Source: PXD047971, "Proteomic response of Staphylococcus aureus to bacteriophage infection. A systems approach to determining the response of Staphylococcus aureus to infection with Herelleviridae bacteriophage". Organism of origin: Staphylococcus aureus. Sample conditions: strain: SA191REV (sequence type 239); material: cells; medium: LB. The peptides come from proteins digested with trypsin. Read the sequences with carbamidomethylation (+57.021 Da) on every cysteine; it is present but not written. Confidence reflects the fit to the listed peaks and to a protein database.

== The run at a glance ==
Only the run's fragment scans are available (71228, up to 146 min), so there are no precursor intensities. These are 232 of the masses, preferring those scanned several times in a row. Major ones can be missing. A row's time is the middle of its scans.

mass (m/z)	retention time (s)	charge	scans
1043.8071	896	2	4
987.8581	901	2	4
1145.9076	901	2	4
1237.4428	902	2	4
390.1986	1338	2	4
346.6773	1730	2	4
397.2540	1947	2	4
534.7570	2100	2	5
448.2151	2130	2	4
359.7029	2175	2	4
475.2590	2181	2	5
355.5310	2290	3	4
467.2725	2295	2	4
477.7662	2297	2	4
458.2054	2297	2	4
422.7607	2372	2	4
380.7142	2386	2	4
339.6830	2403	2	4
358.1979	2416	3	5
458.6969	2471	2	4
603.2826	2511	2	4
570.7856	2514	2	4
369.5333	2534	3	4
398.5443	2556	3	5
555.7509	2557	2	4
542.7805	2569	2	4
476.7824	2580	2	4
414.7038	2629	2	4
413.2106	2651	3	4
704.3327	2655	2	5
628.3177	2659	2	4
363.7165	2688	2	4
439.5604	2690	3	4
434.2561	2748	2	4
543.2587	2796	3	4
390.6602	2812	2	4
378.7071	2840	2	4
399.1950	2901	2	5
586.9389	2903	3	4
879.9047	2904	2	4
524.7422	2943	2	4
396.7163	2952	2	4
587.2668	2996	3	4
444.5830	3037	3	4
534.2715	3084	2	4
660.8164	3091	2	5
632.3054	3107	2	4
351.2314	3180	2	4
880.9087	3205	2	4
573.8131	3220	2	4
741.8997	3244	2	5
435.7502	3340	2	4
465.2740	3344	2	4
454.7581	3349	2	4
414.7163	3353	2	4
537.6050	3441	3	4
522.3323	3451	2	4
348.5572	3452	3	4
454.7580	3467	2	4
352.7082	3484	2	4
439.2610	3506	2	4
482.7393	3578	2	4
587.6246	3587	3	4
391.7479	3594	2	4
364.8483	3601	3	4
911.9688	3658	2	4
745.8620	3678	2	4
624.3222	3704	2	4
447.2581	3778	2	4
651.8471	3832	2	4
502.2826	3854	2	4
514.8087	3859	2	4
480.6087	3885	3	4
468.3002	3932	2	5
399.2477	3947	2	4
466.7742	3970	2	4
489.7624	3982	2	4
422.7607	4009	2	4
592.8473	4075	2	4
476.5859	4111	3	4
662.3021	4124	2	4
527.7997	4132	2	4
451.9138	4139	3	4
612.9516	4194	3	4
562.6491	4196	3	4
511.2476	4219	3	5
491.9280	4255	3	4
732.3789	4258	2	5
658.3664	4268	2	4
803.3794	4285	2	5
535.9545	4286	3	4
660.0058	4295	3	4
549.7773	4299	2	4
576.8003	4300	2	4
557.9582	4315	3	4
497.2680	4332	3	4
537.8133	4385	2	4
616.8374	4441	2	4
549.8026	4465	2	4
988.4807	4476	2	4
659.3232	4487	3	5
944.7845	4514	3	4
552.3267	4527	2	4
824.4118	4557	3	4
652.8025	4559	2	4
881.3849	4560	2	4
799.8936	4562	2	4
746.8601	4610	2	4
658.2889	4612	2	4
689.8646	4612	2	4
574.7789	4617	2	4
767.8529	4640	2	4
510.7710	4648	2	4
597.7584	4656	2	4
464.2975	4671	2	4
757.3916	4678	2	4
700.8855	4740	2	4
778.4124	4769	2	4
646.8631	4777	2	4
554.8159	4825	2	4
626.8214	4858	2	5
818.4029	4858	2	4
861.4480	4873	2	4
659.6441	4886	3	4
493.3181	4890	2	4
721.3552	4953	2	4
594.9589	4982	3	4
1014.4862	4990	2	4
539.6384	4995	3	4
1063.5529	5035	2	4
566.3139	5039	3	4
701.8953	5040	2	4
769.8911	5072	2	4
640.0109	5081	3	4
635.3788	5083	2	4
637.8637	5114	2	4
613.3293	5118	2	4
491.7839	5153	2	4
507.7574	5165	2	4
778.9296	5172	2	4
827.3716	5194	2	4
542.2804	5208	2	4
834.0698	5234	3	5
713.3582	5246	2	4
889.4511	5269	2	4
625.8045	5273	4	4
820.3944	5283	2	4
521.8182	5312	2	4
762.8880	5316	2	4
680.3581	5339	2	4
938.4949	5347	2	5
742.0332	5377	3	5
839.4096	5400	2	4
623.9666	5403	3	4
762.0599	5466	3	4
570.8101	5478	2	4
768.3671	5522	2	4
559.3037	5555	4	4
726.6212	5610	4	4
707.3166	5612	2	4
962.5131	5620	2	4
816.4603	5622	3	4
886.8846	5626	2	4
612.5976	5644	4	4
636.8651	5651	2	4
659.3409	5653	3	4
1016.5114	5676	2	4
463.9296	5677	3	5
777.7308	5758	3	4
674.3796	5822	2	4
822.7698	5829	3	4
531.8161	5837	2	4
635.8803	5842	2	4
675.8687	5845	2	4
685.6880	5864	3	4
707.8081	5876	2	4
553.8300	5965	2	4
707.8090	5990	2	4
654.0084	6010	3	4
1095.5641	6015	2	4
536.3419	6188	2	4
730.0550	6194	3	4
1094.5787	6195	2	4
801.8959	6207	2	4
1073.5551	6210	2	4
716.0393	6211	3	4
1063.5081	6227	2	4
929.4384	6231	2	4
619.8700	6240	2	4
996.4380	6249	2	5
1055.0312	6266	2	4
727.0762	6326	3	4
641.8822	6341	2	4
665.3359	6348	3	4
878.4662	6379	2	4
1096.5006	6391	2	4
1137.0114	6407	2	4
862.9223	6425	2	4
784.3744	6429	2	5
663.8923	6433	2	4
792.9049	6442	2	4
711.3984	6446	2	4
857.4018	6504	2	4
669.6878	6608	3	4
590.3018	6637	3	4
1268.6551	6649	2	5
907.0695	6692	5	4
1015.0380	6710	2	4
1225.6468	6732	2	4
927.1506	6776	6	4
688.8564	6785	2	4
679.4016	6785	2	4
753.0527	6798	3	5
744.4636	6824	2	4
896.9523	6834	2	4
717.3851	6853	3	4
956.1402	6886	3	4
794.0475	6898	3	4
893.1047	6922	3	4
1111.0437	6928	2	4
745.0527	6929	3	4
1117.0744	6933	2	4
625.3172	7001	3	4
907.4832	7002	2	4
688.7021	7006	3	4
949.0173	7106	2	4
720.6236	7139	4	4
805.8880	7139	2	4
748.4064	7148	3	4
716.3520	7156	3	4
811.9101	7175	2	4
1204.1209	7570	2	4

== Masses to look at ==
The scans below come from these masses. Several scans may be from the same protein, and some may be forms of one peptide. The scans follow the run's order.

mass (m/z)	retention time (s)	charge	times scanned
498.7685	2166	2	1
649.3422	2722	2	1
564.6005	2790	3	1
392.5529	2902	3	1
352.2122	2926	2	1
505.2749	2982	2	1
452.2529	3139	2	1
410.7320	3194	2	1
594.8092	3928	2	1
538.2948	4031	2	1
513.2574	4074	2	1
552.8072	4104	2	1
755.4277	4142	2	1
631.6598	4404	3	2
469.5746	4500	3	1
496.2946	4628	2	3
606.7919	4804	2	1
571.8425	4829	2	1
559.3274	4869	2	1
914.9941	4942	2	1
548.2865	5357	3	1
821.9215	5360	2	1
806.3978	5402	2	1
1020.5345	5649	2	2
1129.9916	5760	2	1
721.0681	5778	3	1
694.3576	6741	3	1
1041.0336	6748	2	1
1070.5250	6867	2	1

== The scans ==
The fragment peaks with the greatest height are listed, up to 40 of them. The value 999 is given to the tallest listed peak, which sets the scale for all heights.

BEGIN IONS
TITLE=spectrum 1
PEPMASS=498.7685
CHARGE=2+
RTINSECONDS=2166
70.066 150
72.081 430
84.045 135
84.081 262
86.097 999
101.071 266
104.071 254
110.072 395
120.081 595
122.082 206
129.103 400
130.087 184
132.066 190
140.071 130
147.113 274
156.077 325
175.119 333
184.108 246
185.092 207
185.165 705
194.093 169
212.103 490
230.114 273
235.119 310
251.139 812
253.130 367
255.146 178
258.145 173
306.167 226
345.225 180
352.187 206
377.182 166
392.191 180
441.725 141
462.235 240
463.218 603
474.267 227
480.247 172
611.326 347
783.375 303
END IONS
Hits:
* LVGDHEAVR isolated at M+1 (very high)
Annotation:
imm(V) 72.081
imm(E-H2O) 84.045
imm(L/I) 86.097
imm(H) 110.072
y1 175.119
a2 185.165
y5++ 306.167
y3 345.225
y7++ 392.191
y8++ 441.725
y4 474.267
y5 611.326
y7 783.375

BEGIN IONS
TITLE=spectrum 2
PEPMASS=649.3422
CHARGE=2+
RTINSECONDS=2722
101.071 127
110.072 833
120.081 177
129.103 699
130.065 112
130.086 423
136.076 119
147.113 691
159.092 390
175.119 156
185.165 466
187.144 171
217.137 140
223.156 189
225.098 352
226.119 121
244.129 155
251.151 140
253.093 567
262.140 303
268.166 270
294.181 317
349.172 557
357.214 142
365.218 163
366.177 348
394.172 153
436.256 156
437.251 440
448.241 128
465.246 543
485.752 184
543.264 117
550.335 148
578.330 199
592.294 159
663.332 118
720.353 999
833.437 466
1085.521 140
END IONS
Hits:
* VIDHIGAGSVSDK (very high)
Annotation:
imm(H) 110.072
y1-H2O 129.103
y1-NH3 130.086
y1 147.113
a2 185.165
internal HI-CO 223.156
internal DH-CO 225.098
y2-H2O 244.129
internal HI 251.151
internal DH 253.093
y2 262.140
y3 349.172
internal IDH 366.177
a4 437.251
y4 448.241
b4 465.246
y10++ 485.752
y11++ 543.264
a5 550.335
b5 578.330
y6 592.294
y7 663.332
y8 720.353
y9 833.437
y11 1085.521

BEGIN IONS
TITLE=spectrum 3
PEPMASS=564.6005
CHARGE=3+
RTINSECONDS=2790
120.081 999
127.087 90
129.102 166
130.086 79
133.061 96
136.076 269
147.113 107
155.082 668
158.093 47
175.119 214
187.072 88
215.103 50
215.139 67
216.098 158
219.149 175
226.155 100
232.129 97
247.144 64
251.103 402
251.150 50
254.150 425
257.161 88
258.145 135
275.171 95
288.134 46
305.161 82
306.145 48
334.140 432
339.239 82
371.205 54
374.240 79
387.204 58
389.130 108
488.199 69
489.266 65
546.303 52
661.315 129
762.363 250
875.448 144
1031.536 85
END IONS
Hits:
* DYSQVAYNEHLHSK isolated at M+1 (very low)
* DGRNHRDM(ox)CVLFR (very low)
More than one peptide fits the precursor and some of the fragments.
Annotation (top candidate):
y1-H2O 129.102
y1-NH3 130.086
imm(Y) 136.076
y1 147.113
a2 251.103
y3 371.205

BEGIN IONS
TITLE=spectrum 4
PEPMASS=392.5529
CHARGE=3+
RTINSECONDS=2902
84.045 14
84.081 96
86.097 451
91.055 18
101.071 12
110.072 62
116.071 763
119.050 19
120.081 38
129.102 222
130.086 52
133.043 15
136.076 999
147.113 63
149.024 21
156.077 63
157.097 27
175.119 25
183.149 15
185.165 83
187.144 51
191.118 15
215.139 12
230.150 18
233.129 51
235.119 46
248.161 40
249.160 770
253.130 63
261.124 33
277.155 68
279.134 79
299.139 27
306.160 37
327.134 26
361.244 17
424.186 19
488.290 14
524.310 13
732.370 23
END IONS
Hits:
* TITKPITDMR (very low)
Annotation:
imm(K-NH3) 84.081
imm(L/I) 86.097
y1 175.119
a2 187.144
b2 215.139
y2 306.160
b5-NH3 524.310
y6 732.370

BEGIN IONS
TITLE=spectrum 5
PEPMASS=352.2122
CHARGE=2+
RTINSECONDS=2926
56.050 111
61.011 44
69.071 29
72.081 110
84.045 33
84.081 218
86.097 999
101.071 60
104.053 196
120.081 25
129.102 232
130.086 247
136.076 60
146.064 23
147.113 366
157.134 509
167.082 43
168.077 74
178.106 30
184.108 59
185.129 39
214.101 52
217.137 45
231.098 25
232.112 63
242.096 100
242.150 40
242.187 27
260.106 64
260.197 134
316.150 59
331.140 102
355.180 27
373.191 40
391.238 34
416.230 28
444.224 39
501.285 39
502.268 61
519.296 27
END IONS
Hits:
* ALGMALK (moderate)
Annotation:
imm(K-NH3) 84.081
imm(L/I) 86.097
imm(M) 104.053
y1-H2O 129.102
y1-NH3 130.086
y1 147.113
a2 157.134
b2 185.129
b3 242.150
y2-H2O 242.187
internal GMA 260.106
y2 260.197
b4-H2O 355.180
b4 373.191
a5 416.230
b5 444.224
y5-NH3 502.268
y5 519.296

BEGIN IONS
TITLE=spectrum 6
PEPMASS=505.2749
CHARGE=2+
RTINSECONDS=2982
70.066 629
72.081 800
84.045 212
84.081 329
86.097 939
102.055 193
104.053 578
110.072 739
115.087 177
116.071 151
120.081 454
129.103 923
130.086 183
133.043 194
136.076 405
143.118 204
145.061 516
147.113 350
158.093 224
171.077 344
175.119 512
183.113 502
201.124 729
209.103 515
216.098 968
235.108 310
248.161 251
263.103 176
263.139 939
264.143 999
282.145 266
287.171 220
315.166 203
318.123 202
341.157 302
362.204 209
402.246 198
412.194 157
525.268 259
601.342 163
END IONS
Hits:
* SGAVVAIAHAN (very high)
Annotation:
imm(V) 72.081
imm(L/I) 86.097
imm(H) 110.072
b2 145.061
b3 216.098
a4 287.171
b4 315.166
y3 341.157
y4 412.194

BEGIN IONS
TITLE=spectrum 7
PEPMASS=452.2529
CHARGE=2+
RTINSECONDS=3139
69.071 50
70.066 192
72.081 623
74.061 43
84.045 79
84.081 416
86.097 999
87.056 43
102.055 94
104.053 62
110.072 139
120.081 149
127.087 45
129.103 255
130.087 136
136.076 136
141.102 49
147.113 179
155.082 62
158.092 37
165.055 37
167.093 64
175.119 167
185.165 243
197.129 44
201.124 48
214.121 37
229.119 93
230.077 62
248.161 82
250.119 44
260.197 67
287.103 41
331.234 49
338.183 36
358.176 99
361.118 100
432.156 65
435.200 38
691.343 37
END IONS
Hits:
* IVNDMALK (very high)
Annotation:
imm(V) 72.081
imm(K-NH3) 84.081
imm(L/I) 86.097
imm(N) 87.056
imm(M) 104.053
y1-H2O 129.103
y1-NH3 130.087
y1 147.113
a2 185.165
internal VN 214.121
internal ND 230.077
y2 260.197
y3 331.234
internal NDM 361.118
internal NDMA 432.156
y6 691.343

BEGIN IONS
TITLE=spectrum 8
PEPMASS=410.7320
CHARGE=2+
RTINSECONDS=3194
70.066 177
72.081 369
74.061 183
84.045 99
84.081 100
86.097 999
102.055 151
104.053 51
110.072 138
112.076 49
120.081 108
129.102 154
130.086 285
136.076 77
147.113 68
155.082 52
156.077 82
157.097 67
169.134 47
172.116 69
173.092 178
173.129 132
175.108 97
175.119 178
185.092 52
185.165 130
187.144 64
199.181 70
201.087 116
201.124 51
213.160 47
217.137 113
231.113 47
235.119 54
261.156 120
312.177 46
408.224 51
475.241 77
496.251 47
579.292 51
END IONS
Hits:
* AEVLFNK (high)
Annotation:
imm(V) 72.081
imm(E-H2O) 84.045
imm(K-NH3) 84.081
imm(L/I) 86.097
imm(E) 102.055
imm(F) 120.081
y1-H2O 129.102
y1-NH3 130.086
y1 147.113
a2 173.092
internal VL-CO 185.165
b2 201.087
internal VL 213.160
y2 261.156
y3 408.224

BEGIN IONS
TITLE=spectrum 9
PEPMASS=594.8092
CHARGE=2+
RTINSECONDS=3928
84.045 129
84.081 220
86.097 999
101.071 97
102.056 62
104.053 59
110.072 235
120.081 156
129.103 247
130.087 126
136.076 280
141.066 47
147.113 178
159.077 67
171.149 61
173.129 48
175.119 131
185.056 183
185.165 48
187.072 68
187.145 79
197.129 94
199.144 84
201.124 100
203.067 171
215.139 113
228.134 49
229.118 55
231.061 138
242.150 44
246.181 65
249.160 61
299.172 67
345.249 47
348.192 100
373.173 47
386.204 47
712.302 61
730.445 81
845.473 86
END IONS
Hits:
* DDLDSGIQVVK (very high)
Annotation:
imm(Q-NH3) 84.045
imm(K-NH3) 84.081
imm(L/I) 86.097
imm(Q) 101.071
y1-H2O 129.103
y1-NH3 130.087
y1 147.113
a2 203.067
b2 231.061
y2 246.181
internal GIQ 299.172
y3 345.249
internal LDSG 373.173
internal SGIQ 386.204
y7 730.445
y8 845.473

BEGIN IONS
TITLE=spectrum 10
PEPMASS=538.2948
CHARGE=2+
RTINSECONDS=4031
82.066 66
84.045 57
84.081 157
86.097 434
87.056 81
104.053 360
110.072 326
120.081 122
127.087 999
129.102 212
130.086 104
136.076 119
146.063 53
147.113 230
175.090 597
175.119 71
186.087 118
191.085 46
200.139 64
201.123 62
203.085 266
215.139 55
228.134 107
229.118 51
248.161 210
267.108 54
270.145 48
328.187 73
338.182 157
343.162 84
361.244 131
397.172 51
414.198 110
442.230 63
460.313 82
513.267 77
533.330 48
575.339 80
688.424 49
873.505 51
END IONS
Hits:
* AMANLDVITK (very high)
Annotation:
imm(K-NH3) 84.081
imm(L/I) 86.097
imm(N) 87.056
imm(M) 104.053
y1-H2O 129.102
y1-NH3 130.086
y1 147.113
a2 175.090
internal AN 186.087
internal NL-CO 200.139
internal LD-CO 201.123
b2 203.085
internal IT 215.139
internal NL 228.134
internal LD 229.118
y2 248.161
internal LDV 328.187
internal NLD 343.162
y3 361.244
internal ANLD 414.198
internal NLDV 442.230
y4 460.313
y5 575.339
y6 688.424
y8 873.505

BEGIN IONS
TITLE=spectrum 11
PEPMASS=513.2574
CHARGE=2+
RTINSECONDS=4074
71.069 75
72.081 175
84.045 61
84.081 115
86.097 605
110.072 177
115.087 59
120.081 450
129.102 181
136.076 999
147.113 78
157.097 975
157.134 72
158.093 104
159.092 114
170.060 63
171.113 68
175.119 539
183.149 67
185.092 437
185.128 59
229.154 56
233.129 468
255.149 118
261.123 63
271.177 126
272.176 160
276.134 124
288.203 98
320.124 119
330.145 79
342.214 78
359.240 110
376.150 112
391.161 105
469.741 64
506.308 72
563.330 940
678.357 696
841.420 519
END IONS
Hits:
* SPYDGFAIR (very high)
Annotation:
imm(L/I) 86.097
imm(F) 120.081
imm(Y) 136.076
a2 157.097
internal AI-CO 157.134
y1-NH3 158.093
y1 175.119
b2 185.092
internal AI 185.128
internal PY-CO 233.129
internal PY 261.123
y2-NH3 271.177
internal GFA 276.134
y2 288.203
internal DGF 320.124
b3-H2O 330.145
y3-NH3 342.214
y3 359.240
internal PYD 376.150
internal DGFA 391.161
y8++ 469.741
y4 506.308
y5 563.330
y6 678.357
y7 841.420

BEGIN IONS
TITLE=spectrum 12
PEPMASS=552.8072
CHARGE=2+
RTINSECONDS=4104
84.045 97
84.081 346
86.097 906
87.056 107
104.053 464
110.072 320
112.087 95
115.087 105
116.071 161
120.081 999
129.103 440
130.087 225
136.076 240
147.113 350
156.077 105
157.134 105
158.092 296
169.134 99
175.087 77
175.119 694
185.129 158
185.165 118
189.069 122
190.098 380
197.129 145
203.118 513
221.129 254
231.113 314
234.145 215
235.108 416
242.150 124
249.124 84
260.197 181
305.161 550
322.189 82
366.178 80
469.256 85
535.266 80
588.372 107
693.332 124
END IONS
Hits:
* MGGTGLGLAISK (high)
Annotation:
imm(K-NH3) 84.081
imm(L/I) 86.097
imm(M) 104.053
y1-H2O 129.103
y1-NH3 130.087
y1 147.113
b2 189.069
y2 234.145
internal GLA 242.150
y6 588.372

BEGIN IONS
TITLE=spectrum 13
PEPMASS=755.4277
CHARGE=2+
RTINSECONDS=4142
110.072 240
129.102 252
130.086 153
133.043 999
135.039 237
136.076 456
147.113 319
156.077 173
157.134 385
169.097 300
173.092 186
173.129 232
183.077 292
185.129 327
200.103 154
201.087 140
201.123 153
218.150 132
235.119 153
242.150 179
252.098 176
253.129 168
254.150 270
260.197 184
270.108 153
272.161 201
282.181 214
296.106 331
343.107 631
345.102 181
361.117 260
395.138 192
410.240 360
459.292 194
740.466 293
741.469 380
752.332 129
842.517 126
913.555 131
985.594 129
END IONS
Hits:
* ALSLGQSNDHLILK isolated at M+1 (low)
Annotation:
imm(H) 110.072
y1-H2O 129.102
y1-NH3 130.086
y1 147.113
a2 157.134
b2 185.129
b3-H2O 254.150
y2 260.197
b3 272.161

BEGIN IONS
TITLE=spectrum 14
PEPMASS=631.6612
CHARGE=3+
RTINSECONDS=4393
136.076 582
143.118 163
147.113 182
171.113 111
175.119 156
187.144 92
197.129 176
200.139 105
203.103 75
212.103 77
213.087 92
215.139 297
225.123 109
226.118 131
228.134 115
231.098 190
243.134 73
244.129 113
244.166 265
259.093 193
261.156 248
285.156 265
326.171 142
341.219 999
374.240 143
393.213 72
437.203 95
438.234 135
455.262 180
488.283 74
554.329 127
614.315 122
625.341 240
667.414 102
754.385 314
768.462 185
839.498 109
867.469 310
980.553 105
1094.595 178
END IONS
Hits:
* VQLNNETNNVGIRM(ox)FK (low)
* NLQKTETREVEEAFAK (very low)
More than one peptide fits the precursor and some of the fragments.
Annotation (top candidate):
y1 147.113
a2 200.139
b2 228.134
b3 341.219
b4-NH3 438.234
b4 455.262

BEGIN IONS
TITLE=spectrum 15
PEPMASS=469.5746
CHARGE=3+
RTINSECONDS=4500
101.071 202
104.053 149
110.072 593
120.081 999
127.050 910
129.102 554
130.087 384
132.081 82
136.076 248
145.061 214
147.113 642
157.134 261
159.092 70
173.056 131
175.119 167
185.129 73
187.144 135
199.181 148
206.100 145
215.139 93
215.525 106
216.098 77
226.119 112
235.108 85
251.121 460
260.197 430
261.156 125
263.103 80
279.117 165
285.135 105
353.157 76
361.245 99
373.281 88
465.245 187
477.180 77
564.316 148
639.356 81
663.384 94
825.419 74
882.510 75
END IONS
Hits:
* GDNTHFFNTILK (high)
Annotation:
imm(H) 110.072
imm(F) 120.081
y1-H2O 129.102
y1-NH3 130.087
a2 145.061
y1 147.113
b2 173.056
y3++ 187.144
internal TI 215.139
internal NT 216.098
y2 260.197
b5++ 263.103
internal HF 285.135
internal NTH 353.157
y3 373.281
y7 882.510

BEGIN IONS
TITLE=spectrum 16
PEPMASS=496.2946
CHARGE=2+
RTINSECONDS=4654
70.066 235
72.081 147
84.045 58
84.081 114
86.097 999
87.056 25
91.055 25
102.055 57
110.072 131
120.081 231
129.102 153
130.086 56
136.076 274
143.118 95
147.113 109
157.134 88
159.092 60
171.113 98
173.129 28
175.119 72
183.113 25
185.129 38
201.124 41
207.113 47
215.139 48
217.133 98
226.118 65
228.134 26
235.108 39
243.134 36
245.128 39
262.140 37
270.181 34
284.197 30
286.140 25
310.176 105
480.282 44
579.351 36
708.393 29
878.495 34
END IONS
Hits:
* LGLEVGIYK (very high)
Annotation:
imm(V) 72.081
imm(E-H2O) 84.045
imm(K-NH3) 84.081
imm(L/I) 86.097
imm(E) 102.055
y1-H2O 129.102
y1-NH3 130.086
imm(Y) 136.076
a2 143.118
y1 147.113
b2 171.113
internal LE-CO 215.139
internal LE 243.134
internal VGI 270.181
b3 284.197
internal EVG 286.140
y2 310.176
y4 480.282
y5 579.351
y6 708.393
y8 878.495

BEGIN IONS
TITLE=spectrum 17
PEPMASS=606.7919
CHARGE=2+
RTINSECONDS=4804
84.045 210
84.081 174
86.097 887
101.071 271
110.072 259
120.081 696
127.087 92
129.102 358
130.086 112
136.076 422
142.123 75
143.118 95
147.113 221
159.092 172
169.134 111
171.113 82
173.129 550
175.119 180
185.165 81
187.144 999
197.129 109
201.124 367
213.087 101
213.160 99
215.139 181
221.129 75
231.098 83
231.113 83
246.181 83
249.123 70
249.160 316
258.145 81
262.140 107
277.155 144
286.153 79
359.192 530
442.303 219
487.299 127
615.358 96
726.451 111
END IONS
Hits:
* TIFTEFDPDK (high)
Annotation:
imm(E-H2O) 84.045
imm(K-NH3) 84.081
imm(L/I) 86.097
imm(F) 120.081
y1-H2O 129.102
y1-NH3 130.086
y1 147.113
a2 187.144
b2-H2O 197.129
internal DP 213.087
b2 215.139
internal FT-CO 221.129
internal TE 231.098
internal FT-H2O 231.113
internal FT 249.123
y2 262.140
y3 359.192

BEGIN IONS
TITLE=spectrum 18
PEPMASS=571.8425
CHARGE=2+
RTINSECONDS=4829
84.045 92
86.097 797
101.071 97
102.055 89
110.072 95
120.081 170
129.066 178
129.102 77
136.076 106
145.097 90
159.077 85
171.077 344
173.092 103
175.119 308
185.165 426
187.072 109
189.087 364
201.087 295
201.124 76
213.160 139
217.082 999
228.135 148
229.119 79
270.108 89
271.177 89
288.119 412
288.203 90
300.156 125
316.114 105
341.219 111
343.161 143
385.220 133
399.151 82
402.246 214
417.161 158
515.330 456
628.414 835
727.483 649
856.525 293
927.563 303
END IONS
Hits:
* LVNDLLQLSK (low)
Annotation:
imm(Q-NH3) 84.045
imm(L/I) 86.097
imm(Q) 101.071
y1-H2O 129.102
a2 185.165
b2 213.160

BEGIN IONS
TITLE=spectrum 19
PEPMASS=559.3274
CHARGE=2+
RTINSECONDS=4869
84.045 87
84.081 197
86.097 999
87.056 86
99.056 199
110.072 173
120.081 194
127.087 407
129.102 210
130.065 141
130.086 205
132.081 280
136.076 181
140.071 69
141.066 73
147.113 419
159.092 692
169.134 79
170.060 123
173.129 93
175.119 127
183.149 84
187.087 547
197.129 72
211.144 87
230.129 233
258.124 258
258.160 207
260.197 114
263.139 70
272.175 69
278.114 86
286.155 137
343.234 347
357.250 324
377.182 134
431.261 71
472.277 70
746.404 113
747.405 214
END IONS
Hits: none found

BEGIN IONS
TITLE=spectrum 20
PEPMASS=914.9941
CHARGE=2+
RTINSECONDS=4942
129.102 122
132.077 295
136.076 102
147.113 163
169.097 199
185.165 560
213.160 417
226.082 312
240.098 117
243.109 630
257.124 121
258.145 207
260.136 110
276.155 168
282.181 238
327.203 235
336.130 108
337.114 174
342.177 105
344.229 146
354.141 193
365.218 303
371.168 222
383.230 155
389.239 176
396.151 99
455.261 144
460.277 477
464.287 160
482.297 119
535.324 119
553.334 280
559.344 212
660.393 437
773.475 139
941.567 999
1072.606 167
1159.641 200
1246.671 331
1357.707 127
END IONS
Hits:
* IVNQQSSMPAITVALEK (very high)
Annotation:
y1-H2O 129.102
y1 147.113
internal PA 169.097
a2 185.165
b2 213.160
internal NQ 243.109
internal QQ 257.124
y2-H2O 258.145
y2 276.155
internal PAI 282.181
b3 327.203
internal VNQ 342.177
internal NQQ 371.168
internal PAIT 383.230
y3 389.239
b4 455.261
y4 460.277
internal PAITV 482.297
internal PAITVA 553.334
y5 559.344
y6 660.393
y7 773.475
y9 941.567
y10 1072.606
y11 1159.641
y12 1246.671
y13-NH3 1357.707

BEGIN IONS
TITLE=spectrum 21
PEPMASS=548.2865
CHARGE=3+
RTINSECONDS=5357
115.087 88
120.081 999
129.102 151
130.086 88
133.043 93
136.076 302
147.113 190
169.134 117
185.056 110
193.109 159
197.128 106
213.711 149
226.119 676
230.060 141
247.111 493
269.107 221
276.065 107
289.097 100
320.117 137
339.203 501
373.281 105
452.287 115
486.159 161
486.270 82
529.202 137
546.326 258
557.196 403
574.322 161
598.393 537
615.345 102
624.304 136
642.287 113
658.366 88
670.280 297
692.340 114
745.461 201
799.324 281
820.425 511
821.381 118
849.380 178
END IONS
Hits:
* HMCGALEVFPQIIK (very high)
Annotation:
imm(F) 120.081
y1-H2O 129.102
y1-NH3 130.086
imm(C(cam)) 133.043
y1 147.113
b2 269.107
internal CGA 289.097
internal PQI 339.203
y3 373.281
internal PQII 452.287
b4 486.159
internal FPQI 486.270
a5 529.202
b5 557.196
y5 598.393
a6 642.287
b6 670.280
y6 745.461
b7 799.324

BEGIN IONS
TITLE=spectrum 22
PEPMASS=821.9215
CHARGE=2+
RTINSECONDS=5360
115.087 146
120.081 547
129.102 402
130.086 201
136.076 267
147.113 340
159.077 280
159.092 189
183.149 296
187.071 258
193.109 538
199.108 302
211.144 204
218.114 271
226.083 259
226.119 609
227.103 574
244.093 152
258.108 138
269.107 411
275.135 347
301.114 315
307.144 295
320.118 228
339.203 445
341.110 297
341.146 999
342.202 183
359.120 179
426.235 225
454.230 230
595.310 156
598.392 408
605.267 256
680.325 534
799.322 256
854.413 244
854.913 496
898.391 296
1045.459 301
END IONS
The same neutral mass as scan 21, at another charge and at about the same time. Shared peaks include that scan's b2, b7, y1 and y5.
Hits:
* HMCGALEVFPQIIK (high)
Annotation:
imm(F) 120.081
y1-H2O 129.102
y1-NH3 130.086
y1 147.113
b2 269.107
internal PQI 339.203
internal LEV 342.202
y5 598.392
b7 799.322
b8 898.391
b9 1045.459

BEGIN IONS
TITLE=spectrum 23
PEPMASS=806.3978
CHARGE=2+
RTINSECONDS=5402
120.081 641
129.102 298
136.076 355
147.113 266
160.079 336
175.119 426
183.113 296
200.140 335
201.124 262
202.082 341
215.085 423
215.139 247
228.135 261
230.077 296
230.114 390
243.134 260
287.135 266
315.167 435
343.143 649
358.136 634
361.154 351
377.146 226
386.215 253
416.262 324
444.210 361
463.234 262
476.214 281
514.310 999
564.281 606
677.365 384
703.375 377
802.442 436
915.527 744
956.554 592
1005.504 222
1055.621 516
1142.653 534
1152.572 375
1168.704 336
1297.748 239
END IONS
Hits:
* MTQVFDNVITNAMK (very high)
Annotation:
imm(F) 120.081
y1-H2O 129.102
y1 147.113
b2-H2O 215.085
internal TNA 287.135
b3-H2O 343.143
b3 361.154
internal FDN 377.146
y4 463.234
internal VFDN 476.214
y5 564.281
y6 677.365
y9 1005.504
y10 1152.572
Further peaks fit a co-eluting peptide: NDQINILVATDVAAR, charge 2, m/z 806.94; its peaks: y1 175.119, b2 230.077, b3 358.136, y4 416.262, y7 703.375, y8 802.442, y9 915.527, y11 1142.653

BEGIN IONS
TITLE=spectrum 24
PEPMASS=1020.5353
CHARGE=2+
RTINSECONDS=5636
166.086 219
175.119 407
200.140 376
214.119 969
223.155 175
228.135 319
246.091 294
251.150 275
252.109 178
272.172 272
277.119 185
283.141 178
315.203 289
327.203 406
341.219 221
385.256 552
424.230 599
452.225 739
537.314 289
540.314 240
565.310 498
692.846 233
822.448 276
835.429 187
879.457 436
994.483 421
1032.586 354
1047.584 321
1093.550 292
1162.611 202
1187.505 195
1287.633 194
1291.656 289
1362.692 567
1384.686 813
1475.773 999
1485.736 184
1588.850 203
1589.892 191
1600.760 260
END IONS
Hits:
* SLNHILAEDIVATYDIPR (high)
Annotation:
y1 175.119
y2 272.172
y3 385.256
a4 424.230
b4 452.225
a5 537.314
b5 565.310
y7 835.429
y9 1047.584
y10 1162.611
y11 1291.656
y12 1362.692
y13 1475.773
y14 1588.850

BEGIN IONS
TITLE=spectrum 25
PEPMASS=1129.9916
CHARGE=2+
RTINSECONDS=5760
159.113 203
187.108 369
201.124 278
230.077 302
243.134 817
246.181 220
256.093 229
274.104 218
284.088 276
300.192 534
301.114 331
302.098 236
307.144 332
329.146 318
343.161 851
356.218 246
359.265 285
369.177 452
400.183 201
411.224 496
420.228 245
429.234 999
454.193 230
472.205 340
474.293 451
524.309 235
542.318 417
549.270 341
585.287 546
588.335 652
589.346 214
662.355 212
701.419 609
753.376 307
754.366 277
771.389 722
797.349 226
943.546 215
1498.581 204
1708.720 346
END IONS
Hits:
* EGSLYPLSYYDGDWYGEDK isolated at M+2 (low)
Annotation:
b3-H2O 256.093
b3 274.104
b4-H2O 369.177
y6 797.349

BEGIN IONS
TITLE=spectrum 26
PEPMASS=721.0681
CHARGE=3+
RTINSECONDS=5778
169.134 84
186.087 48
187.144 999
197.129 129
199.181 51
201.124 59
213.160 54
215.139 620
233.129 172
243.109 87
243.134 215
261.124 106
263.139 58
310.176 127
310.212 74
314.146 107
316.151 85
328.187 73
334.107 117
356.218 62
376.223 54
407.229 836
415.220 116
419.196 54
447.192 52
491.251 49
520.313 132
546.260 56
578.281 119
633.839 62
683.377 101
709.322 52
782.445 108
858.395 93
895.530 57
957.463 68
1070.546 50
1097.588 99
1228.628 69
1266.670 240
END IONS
Hits:
* ELLIANQLPVIVHEASATDK (high)
Annotation:
a2 215.139
b2 243.134
internal LPV 310.212
internal ANQ 314.146
b3 356.218
y12++ 633.839
b7 782.445
y8 858.395
b8 895.530
y9 957.463
y10 1070.546
y12 1266.670

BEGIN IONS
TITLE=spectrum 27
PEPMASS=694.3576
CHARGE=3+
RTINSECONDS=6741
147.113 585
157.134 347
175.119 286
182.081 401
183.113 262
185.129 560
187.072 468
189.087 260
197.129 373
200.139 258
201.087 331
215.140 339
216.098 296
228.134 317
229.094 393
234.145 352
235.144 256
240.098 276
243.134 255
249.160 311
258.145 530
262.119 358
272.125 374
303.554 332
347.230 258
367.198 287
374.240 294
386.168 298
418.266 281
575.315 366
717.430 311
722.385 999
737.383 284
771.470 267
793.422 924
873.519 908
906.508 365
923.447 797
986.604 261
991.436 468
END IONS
Hits:
* IYGNDEIGELALAFNNLSK (high)
Annotation:
y1 147.113
y2 234.145
a2 249.160
y3 347.230
y5 575.315
y6 722.385
y7 793.422
y8 906.508
b9 991.436

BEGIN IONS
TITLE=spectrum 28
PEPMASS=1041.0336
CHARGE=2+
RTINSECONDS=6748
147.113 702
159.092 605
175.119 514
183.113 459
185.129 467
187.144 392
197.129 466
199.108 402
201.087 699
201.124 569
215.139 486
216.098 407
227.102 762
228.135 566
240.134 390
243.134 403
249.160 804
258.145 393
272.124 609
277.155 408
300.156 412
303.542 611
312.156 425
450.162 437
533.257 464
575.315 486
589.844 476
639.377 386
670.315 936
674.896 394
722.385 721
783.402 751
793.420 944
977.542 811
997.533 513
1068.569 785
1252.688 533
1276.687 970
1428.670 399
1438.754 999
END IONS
Same neutral mass as scan 27, at another charge and at about the same time. Shared peaks include that scan's y1, y5, y6 and y7.
Hits:
* IYGNDEIGELALAFNNLSK (high)
Annotation:
y1 147.113
a2 249.160
b2 277.155
internal EIG 300.156
internal YGND 450.162
y5 575.315
y6 722.385
y7 793.420
y9 977.542
y12 1276.687

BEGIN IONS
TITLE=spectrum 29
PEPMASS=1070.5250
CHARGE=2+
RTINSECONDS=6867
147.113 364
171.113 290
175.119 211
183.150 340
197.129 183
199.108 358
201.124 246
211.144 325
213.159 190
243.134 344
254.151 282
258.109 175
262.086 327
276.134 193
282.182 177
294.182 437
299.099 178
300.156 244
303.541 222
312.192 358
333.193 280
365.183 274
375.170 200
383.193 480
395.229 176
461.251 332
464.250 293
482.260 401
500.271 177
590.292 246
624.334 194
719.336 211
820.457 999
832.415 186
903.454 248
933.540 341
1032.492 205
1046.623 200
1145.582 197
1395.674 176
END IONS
Hits:
* TPLTSMNSYIEALEEGAWK (high)
Annotation:
y1 147.113
a2 171.113
internal PL-CO 183.150
b2 199.108
internal PL 211.144
internal IE 243.134
internal EGA 258.109
b3-H2O 294.182
b3 312.192
y2 333.193
b4-H2O 395.229
y4 461.251
b5-H2O 482.260
b5 500.271
y5 590.292
y6 719.336
y7 832.415
y8 903.454
y9 1032.492
y10 1145.582
y12 1395.674

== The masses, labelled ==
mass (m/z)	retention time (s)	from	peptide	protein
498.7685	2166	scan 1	LVGDHEAVR isolated at M+1	moeA
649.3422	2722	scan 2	VIDHIGAGSVSDK	moeA
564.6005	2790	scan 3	DYSQVAYNEHLHSK isolated at M+1 (only a guess)	Sodium/glutamate symporter (A0A380EP51), if the peptide is right
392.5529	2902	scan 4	TITKPITDMR (only a guess)	walK, if the peptide is right
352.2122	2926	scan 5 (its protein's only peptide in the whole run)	ALGMALK (uncertain)	Mutator family transposase (A0A7Z1N8T7), if the peptide is right (rests on one peptide)
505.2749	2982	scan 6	SGAVVAIAHAN	moeA
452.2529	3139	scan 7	IVNDMALK	walK
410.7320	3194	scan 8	AEVLFNK	moeA
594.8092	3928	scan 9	DDLDSGIQVVK	moeA
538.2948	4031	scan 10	AMANLDVITK	Sodium/glutamate symporter (A0A380EP51)
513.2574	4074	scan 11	SPYDGFAIR	moeA
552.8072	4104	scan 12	MGGTGLGLAISK	walK
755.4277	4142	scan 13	ALSLGQSNDHLILK isolated at M+1 (uncertain)	walK, if the peptide is right
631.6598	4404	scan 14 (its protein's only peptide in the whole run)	VQLNNETNNVGIRM(ox)FK (only a guess)	DUF927 domain-containing protein (F8WKI0), if the peptide is right (rests on one peptide)
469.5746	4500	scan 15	GDNTHFFNTILK	ATP-grasp domain-containing protein (A0A6G4J995)
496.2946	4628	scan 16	LGLEVGIYK	moeA
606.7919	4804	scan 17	TIFTEFDPDK	walK
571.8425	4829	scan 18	LVNDLLQLSK (uncertain)	walK, if the peptide is right
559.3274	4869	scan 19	unknown	-
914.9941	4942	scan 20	IVNQQSSMPAITVALEK	moeA
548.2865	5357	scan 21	HMCGALEVFPQIIK	moeA
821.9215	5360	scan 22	HMCGALEVFPQIIK	moeA
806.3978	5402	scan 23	MTQVFDNVITNAMK	walK
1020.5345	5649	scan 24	SLNHILAEDIVATYDIPR	moeA
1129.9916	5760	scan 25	EGSLYPLSYYDGDWYGEDK isolated at M+2 (uncertain)	ATP-grasp domain-containing protein (A0A6G4J995), if the peptide is right
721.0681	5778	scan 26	ELLIANQLPVIVHEASATDK	ATP-grasp domain-containing protein (A0A6G4J995)
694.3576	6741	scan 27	IYGNDEIGELALAFNNLSK	walK
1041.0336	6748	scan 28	IYGNDEIGELALAFNNLSK	walK
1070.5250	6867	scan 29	TPLTSMNSYIEALEEGAWK	walK

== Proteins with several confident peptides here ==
- Scans 1, 2, 6, 8, 9, 11, 16, 20, 21, 22 and 24: 10 peptides of Molybdopterin molybdenumtransferase (moeA, P65407). These scans cover residues 18-52, 56-64, 81-102, 221-229, 233-243, 275-281, 324-337 and 375-385 of its 419 residues.
- Scans 7, 12, 17, 23, 27, 28 and 29: 6 peptides of Sensor protein kinase WalK (walK, Q7A305). These scans cover residues 231-249, 287-294, 389-407, 481-504 and 559-570 of its 608 residues. Scans 4, 13 and 18 may belong here too.
- Scans 15 and 26: 2 peptides of ATP-grasp domain-containing protein (G0X15_07115, A0A6G4J995). These scans cover residues 48-67 and 333-344 of its 397 residues. Scan 25 may belong here too.